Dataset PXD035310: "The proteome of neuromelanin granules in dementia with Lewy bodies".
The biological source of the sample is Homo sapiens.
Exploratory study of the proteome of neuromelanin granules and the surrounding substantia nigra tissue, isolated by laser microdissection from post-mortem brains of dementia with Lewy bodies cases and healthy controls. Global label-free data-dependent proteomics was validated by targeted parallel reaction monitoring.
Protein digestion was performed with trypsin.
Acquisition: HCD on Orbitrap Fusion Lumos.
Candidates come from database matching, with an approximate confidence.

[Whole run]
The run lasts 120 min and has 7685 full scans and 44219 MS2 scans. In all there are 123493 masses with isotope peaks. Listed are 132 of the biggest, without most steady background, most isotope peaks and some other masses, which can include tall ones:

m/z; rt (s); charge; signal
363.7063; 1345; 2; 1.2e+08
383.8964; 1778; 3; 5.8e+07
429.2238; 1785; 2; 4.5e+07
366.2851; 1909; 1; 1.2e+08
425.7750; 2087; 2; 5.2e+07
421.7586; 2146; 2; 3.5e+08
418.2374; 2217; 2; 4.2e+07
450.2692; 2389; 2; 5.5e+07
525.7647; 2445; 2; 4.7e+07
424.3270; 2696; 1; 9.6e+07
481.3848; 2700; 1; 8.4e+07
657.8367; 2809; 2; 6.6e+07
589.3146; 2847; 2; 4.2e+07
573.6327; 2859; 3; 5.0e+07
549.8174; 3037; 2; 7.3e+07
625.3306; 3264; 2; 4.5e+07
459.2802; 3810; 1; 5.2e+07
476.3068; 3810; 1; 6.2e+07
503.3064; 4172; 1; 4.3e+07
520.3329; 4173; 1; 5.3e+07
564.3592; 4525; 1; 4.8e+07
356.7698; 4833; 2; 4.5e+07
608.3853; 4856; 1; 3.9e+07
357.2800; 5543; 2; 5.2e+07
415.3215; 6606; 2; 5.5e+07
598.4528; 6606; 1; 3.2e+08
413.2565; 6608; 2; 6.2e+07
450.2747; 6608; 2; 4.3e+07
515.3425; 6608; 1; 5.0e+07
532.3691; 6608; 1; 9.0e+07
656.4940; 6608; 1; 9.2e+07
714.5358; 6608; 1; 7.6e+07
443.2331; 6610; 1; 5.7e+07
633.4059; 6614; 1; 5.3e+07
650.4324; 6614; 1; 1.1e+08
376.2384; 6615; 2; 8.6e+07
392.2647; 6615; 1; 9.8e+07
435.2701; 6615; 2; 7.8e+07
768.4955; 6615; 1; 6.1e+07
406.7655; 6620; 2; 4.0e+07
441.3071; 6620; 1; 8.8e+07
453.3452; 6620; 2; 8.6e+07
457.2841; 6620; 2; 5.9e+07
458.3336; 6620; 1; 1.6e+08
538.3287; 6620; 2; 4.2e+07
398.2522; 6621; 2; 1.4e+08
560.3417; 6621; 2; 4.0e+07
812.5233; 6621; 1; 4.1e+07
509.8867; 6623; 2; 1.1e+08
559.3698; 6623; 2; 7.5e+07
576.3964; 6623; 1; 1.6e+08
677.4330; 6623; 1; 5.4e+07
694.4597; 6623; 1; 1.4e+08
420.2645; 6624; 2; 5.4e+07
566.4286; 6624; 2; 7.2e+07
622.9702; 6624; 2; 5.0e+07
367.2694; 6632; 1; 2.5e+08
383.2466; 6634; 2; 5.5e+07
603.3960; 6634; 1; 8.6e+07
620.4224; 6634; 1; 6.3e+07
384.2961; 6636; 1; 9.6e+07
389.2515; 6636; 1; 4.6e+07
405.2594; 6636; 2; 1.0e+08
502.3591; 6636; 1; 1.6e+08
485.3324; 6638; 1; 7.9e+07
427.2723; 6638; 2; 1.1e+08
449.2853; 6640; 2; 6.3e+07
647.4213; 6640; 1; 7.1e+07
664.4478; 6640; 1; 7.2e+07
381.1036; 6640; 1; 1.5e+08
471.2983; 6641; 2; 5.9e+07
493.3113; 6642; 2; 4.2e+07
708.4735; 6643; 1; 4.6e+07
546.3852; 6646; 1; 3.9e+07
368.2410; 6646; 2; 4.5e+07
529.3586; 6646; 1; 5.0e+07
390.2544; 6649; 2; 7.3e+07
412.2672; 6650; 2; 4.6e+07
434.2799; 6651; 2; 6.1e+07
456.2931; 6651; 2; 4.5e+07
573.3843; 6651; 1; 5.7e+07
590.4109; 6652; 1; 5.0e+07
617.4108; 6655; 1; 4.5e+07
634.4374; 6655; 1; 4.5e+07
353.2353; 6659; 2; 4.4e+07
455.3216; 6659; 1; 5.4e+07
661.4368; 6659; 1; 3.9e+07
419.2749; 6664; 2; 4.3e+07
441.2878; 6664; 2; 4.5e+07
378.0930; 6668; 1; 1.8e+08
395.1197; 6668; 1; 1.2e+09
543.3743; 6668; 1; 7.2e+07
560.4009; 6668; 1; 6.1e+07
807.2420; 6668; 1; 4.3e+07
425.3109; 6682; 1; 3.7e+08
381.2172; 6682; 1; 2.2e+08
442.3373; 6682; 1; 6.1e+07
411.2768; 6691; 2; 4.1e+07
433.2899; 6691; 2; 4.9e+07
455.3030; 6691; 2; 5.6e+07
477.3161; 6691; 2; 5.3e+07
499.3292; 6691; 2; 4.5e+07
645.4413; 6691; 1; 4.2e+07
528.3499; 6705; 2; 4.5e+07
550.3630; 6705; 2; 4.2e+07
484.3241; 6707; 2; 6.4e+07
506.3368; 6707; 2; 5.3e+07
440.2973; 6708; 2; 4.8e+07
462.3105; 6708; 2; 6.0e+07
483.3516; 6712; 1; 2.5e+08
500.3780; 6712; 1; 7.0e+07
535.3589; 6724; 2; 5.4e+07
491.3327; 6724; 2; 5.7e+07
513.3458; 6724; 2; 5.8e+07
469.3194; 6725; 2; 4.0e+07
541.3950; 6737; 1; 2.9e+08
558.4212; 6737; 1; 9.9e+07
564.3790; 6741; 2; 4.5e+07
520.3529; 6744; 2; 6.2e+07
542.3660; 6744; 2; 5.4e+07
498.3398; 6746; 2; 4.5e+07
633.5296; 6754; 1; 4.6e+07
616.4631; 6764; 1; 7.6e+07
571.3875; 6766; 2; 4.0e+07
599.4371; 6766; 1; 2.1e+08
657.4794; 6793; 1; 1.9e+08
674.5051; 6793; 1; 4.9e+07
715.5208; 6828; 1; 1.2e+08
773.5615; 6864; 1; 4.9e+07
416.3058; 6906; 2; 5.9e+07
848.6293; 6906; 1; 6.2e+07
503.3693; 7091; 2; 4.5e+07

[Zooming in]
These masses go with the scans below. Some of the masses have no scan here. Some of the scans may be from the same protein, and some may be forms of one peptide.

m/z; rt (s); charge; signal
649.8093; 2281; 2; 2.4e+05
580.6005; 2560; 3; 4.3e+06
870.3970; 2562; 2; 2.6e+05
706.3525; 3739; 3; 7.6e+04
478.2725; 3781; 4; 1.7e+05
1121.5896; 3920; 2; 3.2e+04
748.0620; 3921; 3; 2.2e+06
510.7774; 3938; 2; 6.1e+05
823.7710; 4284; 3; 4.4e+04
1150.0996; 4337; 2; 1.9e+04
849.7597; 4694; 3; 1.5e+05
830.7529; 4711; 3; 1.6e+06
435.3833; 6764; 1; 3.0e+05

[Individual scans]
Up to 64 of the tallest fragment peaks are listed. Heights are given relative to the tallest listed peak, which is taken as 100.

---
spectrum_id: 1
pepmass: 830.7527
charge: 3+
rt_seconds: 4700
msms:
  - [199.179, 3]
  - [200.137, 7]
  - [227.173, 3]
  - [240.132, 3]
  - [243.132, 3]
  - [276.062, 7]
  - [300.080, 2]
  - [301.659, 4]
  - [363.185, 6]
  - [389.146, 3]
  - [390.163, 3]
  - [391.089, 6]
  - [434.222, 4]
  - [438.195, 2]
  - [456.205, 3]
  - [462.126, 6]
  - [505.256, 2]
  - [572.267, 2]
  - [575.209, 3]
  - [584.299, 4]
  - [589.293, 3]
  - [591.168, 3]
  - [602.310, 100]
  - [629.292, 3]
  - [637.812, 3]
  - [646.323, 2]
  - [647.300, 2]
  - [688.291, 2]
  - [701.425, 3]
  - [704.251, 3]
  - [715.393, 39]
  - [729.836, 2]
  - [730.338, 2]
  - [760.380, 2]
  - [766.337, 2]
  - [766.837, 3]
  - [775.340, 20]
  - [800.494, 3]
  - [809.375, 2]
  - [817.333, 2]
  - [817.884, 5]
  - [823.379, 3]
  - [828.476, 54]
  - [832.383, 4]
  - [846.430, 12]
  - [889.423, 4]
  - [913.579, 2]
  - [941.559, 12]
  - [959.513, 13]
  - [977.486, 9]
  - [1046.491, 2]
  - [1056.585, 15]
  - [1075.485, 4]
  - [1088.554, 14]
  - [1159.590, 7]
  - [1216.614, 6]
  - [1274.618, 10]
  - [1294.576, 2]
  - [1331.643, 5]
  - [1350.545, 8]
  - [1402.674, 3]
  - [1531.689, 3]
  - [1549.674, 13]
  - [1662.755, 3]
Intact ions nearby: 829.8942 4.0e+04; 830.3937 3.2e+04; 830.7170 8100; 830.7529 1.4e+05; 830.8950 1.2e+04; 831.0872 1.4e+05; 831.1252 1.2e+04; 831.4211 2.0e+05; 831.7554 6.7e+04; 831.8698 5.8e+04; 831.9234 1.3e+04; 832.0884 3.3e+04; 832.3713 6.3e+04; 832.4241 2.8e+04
Proposed peptide: AKPYEGSILEADC[Carbamidomethyl]DILIPAASEK, 99%
Protein: Glutamate dehydrogenase 1, mitochondrial (GLUD1, P00367)
Ions assigned: 199.18 IL-CO internal; 200.14 b2; 227.17 IL internal; 240.13 PAA internal; 243.13 LE internal; 276.06 DC[Carbamidomethyl] internal; 301.66 y6²⁺; 363.19 y3; 389.15 C[Carbamidomethyl]DI internal; 390.16 PYE internal; 391.09 DC[Carbamidomethyl]D internal; 434.22 y4; 456.21 PAASE internal; 462.13 ADC[Carbamidomethyl]D internal; 505.26 y5; 572.27 b5-NH3; 584.30 y6-H2O; 589.29 b5; 602.31 y6; 629.29 b6-NH3; 637.81 b12²⁺; 647.30 PYEGSI internal; 715.39 y7; 766.34 b14-H2O²⁺; 766.84 b14-H2O²⁺ iso1; 775.34 b14²⁺; 828.48 y8; 846.43 b8; 941.56 y9; 959.51 b9; 1056.59 y10; 1088.55 b10; 1159.59 b11; 1216.61 y11; 1274.62 b12; 1331.64 y12; 1402.67 y13; 1549.67 b14; 1662.76 b15

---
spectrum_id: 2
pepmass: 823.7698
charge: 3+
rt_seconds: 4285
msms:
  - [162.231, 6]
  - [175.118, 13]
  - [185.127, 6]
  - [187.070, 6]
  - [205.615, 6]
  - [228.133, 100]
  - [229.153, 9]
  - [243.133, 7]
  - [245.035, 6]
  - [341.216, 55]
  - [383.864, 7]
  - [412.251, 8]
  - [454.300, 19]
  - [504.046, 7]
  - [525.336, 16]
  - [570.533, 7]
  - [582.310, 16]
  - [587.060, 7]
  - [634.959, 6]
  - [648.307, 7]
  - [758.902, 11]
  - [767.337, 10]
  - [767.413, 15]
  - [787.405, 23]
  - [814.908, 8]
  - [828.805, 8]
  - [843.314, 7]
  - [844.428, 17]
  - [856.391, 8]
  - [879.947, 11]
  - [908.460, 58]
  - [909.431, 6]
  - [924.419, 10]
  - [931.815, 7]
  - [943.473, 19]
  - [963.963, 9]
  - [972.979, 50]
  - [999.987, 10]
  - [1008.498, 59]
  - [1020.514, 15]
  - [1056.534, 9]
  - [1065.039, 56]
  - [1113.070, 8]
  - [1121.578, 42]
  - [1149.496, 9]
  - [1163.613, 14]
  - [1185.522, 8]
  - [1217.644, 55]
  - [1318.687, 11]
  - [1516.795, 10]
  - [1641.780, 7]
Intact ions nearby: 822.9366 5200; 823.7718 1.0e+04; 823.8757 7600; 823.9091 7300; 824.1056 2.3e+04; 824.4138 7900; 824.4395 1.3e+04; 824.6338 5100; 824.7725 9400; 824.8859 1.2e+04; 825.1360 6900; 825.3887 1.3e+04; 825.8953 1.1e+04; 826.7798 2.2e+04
Proposed peptide: AK[Formyl]IIAEGANGPTTPEADKIFLER, 90%
Protein: Glutamate dehydrogenase 1, mitochondrial (GLUD1, P00367) (or a close relative)
Ions assigned: 175.12 y1; 185.13 IA internal; 187.07 EG internal; 228.13 b2; 243.13 LE internal; 341.22 b3; 454.30 b4; 525.34 b5; 758.90 y13²⁺; 787.41 y14²⁺; 844.43 y15²⁺; 879.95 y16²⁺; 908.46 y17²⁺; 972.98 y18²⁺; 999.99 y19-NH3²⁺; 1008.50 y19²⁺; 1056.53 y20-NH3²⁺; 1065.04 y20²⁺; 1113.07 y21-NH3²⁺; 1121.58 y21²⁺; 1217.64 y10; 1318.69 y11; 1516.80 y13

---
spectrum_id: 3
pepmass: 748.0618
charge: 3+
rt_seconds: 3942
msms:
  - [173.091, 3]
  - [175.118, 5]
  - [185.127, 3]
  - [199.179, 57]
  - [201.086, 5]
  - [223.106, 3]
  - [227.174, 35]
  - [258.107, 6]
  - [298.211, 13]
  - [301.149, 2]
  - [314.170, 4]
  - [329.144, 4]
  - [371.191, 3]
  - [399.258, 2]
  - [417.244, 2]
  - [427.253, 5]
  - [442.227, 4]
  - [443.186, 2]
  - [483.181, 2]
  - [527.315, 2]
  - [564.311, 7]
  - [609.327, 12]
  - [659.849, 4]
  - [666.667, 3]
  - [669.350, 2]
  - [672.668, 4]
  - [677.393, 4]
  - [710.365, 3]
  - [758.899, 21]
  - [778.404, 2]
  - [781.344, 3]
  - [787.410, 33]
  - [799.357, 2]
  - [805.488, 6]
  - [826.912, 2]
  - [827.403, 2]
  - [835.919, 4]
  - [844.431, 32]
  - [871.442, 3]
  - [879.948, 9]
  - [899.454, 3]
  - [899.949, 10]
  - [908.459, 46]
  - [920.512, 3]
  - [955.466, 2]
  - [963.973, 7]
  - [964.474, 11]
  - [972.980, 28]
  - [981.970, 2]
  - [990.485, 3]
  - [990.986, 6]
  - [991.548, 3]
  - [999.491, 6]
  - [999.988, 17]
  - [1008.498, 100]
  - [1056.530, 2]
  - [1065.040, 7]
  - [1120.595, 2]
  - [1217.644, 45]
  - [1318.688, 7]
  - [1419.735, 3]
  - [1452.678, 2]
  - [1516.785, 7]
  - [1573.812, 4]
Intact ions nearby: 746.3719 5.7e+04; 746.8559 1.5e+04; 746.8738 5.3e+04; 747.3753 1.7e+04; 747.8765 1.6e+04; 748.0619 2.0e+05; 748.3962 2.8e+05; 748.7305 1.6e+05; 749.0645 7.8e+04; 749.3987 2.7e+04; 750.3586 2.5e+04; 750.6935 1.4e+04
Compared with scan 2, the neutral mass is about 227.12 Da lighter. The peaks in common include scan 2's y13²⁺, y14²⁺, y15²⁺, y16²⁺, y17²⁺, y18²⁺, y19²⁺ and y20²⁺. Moved by the same mass: that scan's b4 to 227.17 (b2 here), b5 to 298.21 (b3 here).
Proposed peptide: IIAEGANGPTTPEADKIFLER, 99%
Protein: Glutamate dehydrogenase 1, mitochondrial (GLUD1, P00367) (or a close relative)
Ions assigned: 173.09 AE-CO internal; 175.12 y1; 185.13 IA internal; 199.18 a2; 201.09 AE internal; 227.17 b2; 258.11 AEG internal; 298.21 b3; 314.17 IAE internal; 329.14 AEGA internal; 371.19 IAEG internal; 399.26 a4; 417.24 y3; 427.25 b4; 564.31 y4; 609.33 y10²⁺; 659.85 y11²⁺; 669.35 b7; 672.67 y19³⁺; 677.39 y5; 710.37 y20³⁺; 758.90 y13²⁺; 778.40 y14-H2O²⁺; 787.41 y14²⁺; 805.49 y6; 835.92 y15-NH3²⁺; 844.43 y15²⁺; 871.44 y16-NH3²⁺; 879.95 y16²⁺; 899.45 y17-H2O²⁺; 899.95 y17-NH3²⁺; 908.46 y17²⁺; 920.51 y7; 963.97 y18-H2O²⁺; 964.47 y18-NH3²⁺; 972.98 y18²⁺; 991.55 y8; 999.49 y19-H2O²⁺; 999.99 y19-NH3²⁺; 1008.50 y19²⁺; 1056.53 y20-NH3²⁺; 1065.04 y20²⁺; 1120.60 y9; 1217.64 y10; 1318.69 y11; 1419.74 y12; 1516.79 y13; 1573.81 y14

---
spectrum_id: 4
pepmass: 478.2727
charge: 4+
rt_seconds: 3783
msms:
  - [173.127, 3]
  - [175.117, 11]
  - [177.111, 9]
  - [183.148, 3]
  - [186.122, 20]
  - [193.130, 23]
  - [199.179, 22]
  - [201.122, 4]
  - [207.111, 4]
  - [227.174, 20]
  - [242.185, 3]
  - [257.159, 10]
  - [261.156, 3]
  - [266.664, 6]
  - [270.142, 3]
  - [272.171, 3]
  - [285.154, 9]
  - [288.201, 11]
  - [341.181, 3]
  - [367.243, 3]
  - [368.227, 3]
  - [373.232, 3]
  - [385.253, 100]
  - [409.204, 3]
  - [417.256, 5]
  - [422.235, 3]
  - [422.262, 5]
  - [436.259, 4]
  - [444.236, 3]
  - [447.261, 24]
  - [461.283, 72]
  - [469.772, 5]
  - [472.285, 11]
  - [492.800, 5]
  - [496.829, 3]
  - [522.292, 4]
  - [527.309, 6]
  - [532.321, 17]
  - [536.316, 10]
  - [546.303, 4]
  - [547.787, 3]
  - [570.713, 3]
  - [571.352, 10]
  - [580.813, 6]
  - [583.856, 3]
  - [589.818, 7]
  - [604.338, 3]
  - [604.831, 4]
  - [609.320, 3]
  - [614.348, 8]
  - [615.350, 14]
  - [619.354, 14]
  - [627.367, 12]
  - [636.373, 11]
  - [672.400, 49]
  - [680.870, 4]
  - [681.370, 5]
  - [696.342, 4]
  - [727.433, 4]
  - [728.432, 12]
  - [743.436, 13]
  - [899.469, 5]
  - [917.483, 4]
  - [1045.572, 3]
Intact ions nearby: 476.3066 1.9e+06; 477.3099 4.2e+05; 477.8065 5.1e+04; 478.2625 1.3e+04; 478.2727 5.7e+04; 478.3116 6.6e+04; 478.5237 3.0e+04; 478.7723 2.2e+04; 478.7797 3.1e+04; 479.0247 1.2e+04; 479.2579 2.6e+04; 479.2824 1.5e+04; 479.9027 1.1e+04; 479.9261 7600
Proposed peptide: IIKP[Oxidation]C[Carbamidomethyl]NHVLSLSFPIR, 55% or IIKPC[Carbamidomethyl]NH[Oxidation]VLSLSFPIR, 15%
Protein: Glutamate dehydrogenase 1, mitochondrial (GLUD1, P00367) (or a close relative), if the peptide is right
Ions assigned under the best match: 175.12 y1; 193.13 y3²⁺; 199.18 a2; 227.17 b2; 266.66 y4²⁺; 288.20 y2; 367.24 y3-H2O; 368.23 y3-NH3; 385.25 y3; 532.32 y4; 546.30 b9²⁺; 580.81 b10-H2O²⁺; 589.82 b10²⁺; 619.35 y5; 680.87 b12-H2O²⁺; 681.37 b12-H2O²⁺ iso1

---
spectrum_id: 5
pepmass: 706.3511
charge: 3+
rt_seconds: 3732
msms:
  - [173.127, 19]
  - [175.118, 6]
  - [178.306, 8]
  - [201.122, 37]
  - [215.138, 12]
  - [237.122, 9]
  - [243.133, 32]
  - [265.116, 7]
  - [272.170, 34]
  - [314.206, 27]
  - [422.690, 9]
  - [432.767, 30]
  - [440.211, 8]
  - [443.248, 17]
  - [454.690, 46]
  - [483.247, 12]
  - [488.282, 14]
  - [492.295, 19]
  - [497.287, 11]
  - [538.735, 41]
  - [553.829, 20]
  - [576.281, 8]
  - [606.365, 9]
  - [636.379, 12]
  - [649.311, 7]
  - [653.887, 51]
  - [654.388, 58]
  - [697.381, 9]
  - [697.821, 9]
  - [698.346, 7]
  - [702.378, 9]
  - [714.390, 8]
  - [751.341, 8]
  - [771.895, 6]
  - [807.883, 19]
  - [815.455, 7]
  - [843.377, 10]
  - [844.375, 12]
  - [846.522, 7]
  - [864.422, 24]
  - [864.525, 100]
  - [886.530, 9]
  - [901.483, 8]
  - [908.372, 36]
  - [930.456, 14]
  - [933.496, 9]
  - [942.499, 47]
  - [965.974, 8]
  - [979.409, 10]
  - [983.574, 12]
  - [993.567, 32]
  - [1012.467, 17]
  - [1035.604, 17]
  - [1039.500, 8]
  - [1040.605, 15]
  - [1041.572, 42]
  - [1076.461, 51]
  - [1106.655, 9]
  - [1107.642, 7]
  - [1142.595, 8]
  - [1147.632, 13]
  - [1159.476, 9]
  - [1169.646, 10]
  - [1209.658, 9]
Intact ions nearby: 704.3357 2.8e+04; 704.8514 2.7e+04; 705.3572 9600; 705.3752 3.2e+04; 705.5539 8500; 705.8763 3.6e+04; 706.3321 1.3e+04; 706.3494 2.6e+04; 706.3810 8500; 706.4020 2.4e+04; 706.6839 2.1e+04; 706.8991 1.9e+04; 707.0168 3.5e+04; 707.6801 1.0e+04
Proposed peptide: unidentified

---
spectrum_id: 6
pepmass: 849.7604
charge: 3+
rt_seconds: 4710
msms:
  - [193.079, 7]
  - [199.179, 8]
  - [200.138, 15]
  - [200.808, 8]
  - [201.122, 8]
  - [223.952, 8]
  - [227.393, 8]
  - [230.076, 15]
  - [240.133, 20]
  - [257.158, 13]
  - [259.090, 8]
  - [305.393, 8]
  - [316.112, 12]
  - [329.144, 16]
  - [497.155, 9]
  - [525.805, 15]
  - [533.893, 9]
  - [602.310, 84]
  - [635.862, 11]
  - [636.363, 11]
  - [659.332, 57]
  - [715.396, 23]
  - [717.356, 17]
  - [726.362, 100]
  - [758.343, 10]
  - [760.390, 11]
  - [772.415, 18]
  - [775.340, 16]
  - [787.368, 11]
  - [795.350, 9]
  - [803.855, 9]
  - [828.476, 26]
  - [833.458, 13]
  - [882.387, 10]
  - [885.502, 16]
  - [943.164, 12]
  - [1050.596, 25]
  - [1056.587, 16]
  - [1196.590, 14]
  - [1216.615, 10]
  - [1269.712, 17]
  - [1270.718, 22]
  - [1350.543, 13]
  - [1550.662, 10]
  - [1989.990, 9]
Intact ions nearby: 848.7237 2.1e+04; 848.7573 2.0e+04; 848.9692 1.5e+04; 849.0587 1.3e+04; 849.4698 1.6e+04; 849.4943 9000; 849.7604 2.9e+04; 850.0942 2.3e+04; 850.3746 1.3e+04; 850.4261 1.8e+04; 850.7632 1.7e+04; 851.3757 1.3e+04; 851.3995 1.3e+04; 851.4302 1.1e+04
Proposed peptide: [Carbamidomethyl]-AKPYEGSILEADC[Carbamidomethyl]DILIPAASEK, 30%
Protein: Glutamate dehydrogenase 1, mitochondrial (GLUD1, P00367), if the peptide is right
Ions assigned: 240.13 b2-NH3; 257.16 b2; 316.11 EAD internal; 602.31 y6; 715.40 y7; 803.86 b14²⁺; 828.48 y8; 1056.59 y10; 1216.62 b11

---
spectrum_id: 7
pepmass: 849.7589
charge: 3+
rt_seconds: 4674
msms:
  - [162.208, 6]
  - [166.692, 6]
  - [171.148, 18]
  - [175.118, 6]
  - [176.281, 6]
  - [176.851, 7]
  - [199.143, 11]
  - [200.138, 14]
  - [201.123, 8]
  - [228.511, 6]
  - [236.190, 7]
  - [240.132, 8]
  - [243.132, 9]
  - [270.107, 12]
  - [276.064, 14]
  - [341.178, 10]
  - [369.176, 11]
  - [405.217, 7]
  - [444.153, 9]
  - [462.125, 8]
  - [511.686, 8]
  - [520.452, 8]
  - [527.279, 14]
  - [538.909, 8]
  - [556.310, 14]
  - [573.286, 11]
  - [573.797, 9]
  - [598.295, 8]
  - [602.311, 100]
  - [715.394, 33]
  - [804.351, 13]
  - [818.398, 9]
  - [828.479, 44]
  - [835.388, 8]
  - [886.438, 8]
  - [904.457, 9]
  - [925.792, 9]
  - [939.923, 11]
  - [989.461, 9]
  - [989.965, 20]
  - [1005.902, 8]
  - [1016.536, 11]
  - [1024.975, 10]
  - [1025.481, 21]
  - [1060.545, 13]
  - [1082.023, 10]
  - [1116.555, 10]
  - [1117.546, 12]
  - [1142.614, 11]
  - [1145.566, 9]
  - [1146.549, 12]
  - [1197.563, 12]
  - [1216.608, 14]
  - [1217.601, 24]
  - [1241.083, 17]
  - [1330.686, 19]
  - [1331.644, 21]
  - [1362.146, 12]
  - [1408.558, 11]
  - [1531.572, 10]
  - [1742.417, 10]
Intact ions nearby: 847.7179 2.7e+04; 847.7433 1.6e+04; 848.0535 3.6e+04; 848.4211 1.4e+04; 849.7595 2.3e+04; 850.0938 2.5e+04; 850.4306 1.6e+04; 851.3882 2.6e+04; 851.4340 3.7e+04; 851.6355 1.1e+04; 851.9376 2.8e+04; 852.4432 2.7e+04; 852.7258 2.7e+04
Proposed peptide: [Carbamidomethyl]-AKPYEGSILEADC[Carbamidomethyl]DILIPAASEK, 20% or AKPYE[Carbamidomethyl]GSILEADC[Carbamidomethyl]DILIPAASEK, 15%
Protein: Glutamate dehydrogenase 1, mitochondrial (GLUD1, P00367), if the peptide is right
Ions assigned under the best match: 240.13 b2-NH3; 462.13 ADC[Carbamidomethyl]D internal; 573.29 b10²⁺; 602.31 y6; 715.39 y7; 828.48 y8; 886.44 b8-NH3; 1016.54 b9; 1145.57 b10; 1216.61 b11; 1331.64 b12

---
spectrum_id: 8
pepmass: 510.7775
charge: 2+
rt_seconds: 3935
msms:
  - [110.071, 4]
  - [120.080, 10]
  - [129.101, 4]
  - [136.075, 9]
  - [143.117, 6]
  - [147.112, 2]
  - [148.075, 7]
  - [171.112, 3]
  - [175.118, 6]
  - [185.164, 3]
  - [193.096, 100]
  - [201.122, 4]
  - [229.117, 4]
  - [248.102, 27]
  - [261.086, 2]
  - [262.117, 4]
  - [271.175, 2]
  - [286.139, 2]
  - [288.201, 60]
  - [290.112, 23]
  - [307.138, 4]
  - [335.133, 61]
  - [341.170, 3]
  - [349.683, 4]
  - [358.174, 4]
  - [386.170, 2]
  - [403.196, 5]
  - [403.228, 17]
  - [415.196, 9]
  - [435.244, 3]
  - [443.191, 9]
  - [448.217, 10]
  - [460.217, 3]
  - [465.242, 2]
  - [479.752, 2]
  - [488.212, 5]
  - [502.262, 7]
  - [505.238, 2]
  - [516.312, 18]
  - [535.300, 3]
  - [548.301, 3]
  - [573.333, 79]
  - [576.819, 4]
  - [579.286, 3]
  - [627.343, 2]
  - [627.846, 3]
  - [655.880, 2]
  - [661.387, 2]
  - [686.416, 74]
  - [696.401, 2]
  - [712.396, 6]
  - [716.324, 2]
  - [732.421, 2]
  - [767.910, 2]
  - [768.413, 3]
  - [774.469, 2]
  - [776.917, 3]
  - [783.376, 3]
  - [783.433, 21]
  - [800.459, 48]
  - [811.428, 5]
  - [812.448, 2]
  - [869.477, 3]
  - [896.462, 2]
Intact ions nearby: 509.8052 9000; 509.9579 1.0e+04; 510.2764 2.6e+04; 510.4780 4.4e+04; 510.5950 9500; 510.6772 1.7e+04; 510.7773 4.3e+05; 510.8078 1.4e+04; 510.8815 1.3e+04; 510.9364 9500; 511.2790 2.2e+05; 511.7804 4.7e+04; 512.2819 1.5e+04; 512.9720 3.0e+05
Proposed peptide: [Carbamidomethyl]-YNLGLDLR, 90%
Protein: Glutamate dehydrogenase 1, mitochondrial (GLUD1, P00367) (or a close relative)
Ions assigned: 136.08 Y immonium; 143.12 LG-CO internal; 171.11 LG internal; 175.12 y1; 193.10 a1; 201.12 LD-CO internal; 229.12 LD internal; 271.18 y2-NH3; 286.14 GLD internal; 288.20 y2; 307.14 a2; 335.13 b2; 403.23 y3; 448.22 b3; 488.21 b4-NH3; 502.26 p-NH3²⁺; 505.24 b4; 516.31 y4; 573.33 y5; 686.42 y6; 716.32 b6-NH3; 783.43 y7-NH3; 800.46 y7

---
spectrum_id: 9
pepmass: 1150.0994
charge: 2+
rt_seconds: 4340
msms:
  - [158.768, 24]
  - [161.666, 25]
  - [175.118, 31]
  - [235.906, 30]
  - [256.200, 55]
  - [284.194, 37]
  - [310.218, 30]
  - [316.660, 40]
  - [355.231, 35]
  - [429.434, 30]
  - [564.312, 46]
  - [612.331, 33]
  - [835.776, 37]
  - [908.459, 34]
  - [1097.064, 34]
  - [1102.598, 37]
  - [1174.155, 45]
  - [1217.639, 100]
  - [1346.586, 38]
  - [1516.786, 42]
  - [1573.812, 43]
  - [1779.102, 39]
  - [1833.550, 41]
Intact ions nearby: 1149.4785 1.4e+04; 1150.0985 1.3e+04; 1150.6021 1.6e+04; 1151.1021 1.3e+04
Proposed peptide: [Carbamidomethyl]-IIAEGANGPTTPEADKIFLER, 35%
Protein: Glutamate dehydrogenase 1, mitochondrial (GLUD1, P00367) (or a close relative), if the peptide is right
Ions assigned: 175.12 y1; 256.20 a2; 284.19 b2; 355.23 b3; 564.31 y4; 612.33 b6; 908.46 y17²⁺; 1217.64 y10; 1516.79 y13; 1573.81 y14

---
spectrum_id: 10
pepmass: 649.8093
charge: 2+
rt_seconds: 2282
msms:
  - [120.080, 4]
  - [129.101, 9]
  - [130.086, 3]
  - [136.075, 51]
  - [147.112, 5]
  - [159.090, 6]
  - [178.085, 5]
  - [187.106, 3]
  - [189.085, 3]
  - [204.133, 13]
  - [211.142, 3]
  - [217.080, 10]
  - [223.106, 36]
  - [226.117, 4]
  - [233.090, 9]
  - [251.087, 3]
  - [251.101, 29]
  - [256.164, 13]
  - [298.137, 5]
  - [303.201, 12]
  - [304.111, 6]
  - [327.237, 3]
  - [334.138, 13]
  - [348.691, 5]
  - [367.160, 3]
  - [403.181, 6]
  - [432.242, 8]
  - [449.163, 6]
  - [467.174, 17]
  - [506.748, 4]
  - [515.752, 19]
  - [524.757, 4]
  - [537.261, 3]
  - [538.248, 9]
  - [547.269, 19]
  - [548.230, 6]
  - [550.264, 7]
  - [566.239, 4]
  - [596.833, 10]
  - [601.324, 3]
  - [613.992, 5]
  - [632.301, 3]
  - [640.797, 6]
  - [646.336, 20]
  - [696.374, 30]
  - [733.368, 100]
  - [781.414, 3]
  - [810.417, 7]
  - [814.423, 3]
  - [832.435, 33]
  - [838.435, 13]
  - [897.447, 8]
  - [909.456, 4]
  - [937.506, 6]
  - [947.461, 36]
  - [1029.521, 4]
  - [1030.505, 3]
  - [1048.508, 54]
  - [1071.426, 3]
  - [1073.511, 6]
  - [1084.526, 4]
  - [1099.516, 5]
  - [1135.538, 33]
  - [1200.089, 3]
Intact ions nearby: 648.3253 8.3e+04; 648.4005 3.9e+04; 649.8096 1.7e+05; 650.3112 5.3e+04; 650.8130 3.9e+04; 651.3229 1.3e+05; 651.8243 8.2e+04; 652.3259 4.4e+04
Proposed peptide: YSTDVSVDEVK[Carbamidomethyl], 35% or YSTDVSVDE[Carbamidomethyl]VK, 15%
Protein: Glutamate dehydrogenase 1, mitochondrial (GLUD1, P00367) (or a close relative), if the peptide is right
Ions assigned under the best match: 136.08 Y immonium; 187.11 y1-NH3; 189.09 ST internal; 204.13 y1; 217.08 TD internal; 223.11 a2; 233.09 b2-H2O; 251.10 b2; 303.20 y2; 304.11 STD internal; 334.14 b3-H2O; 403.18 STDV internal; 432.24 y3; 449.16 b4-H2O; 467.17 b4; 515.75 y9-H2O²⁺; 524.76 y9²⁺; 538.25 a5; 547.27 y4; 548.23 b5-H2O; 566.24 b5; 640.80 p-H2O²⁺; 646.34 y5; 733.37 y6; 814.42 y7-H2O; 832.44 y7; 947.46 y8; 1030.51 y9-H2O; 1048.51 y9; 1135.54 y10

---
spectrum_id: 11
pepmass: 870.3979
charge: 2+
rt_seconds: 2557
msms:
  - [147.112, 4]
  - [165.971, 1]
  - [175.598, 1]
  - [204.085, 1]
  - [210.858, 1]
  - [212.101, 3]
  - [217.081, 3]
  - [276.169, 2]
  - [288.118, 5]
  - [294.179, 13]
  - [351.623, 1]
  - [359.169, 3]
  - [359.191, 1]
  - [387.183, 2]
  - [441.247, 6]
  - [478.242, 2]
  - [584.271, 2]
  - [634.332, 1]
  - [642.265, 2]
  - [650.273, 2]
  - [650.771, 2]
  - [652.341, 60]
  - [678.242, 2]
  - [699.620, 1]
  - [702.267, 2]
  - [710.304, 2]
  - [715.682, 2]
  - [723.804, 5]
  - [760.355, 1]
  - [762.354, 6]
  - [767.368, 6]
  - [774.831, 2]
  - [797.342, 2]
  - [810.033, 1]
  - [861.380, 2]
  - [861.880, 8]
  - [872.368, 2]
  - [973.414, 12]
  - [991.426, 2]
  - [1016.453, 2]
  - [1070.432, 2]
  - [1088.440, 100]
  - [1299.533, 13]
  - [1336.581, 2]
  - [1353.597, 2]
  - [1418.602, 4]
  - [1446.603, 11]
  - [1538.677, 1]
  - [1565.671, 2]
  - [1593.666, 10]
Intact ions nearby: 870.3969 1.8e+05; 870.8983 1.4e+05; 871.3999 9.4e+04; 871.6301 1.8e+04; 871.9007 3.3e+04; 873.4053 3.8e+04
Proposed peptide: SEAVADREDDPNFFK, 99%
Protein: Glutamate dehydrogenase 1, mitochondrial (GLUD1, P00367)
Ions assigned: 147.11 y1; 212.10 PN internal; 217.08 b2; 276.17 y2-H2O; 288.12 b3; 294.18 y2; 359.17 PNF internal; 359.19 a4; 387.18 b4; 441.25 y3; 584.27 y9²⁺; 650.27 b12²⁺; 650.77 b12²⁺ iso1; 652.34 y5; 723.80 b13²⁺; 762.35 y13²⁺; 767.37 y6; 797.34 b14²⁺; 861.38 p-H2O²⁺; 861.88 p-NH3²⁺; 973.41 b9; 1070.43 b10-H2O; 1088.44 b10; 1299.53 b12; 1336.58 y11-NH3; 1353.60 y11; 1418.60 a13; 1446.60 b13; 1565.67 a14; 1593.67 b14

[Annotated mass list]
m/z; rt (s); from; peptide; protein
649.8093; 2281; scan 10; YSTDVSVDEVK[Carbamidomethyl] (only a guess); GLUD1 (or a close relative), if the peptide is right
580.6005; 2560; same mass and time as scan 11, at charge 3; SEAVADREDDPNFFK; GLUD1
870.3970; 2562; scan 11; SEAVADREDDPNFFK; GLUD1
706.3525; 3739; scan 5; unknown; -
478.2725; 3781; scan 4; IIKP[Oxidation]C[Carbamidomethyl]NHVLSLSFPIR (uncertain); GLUD1 (or a close relative), if the peptide is right
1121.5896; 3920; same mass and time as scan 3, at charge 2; IIAEGANGPTTPEADKIFLER; GLUD1 (or a close relative)
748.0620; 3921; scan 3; IIAEGANGPTTPEADKIFLER; GLUD1 (or a close relative)
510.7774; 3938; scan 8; [Carbamidomethyl]-YNLGLDLR; GLUD1 (or a close relative)
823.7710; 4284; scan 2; AK[Formyl]IIAEGANGPTTPEADKIFLER; GLUD1 (or a close relative)
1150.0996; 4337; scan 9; [Carbamidomethyl]-IIAEGANGPTTPEADKIFLER (only a guess); GLUD1 (or a close relative), if the peptide is right
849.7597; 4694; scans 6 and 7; [Carbamidomethyl]-AKPYEGSILEADC[Carbamidomethyl]DILIPAASEK (only a guess); GLUD1, if the peptide is right
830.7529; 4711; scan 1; AKPYEGSILEADC[Carbamidomethyl]DILIPAASEK; GLUD1
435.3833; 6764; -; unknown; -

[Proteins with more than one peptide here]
- Scans 1, 2, 3, 8 and 11: 5 peptides of Glutamate dehydrogenase 1, mitochondrial (GLUD1, P00367). These scans cover residues 54-68, 364-386, 398-420 and 528-535 of its 558 residues. 3 of the peptides could also come from a close relative. Scans 4, 6, 7, 9 and 10 may belong here too.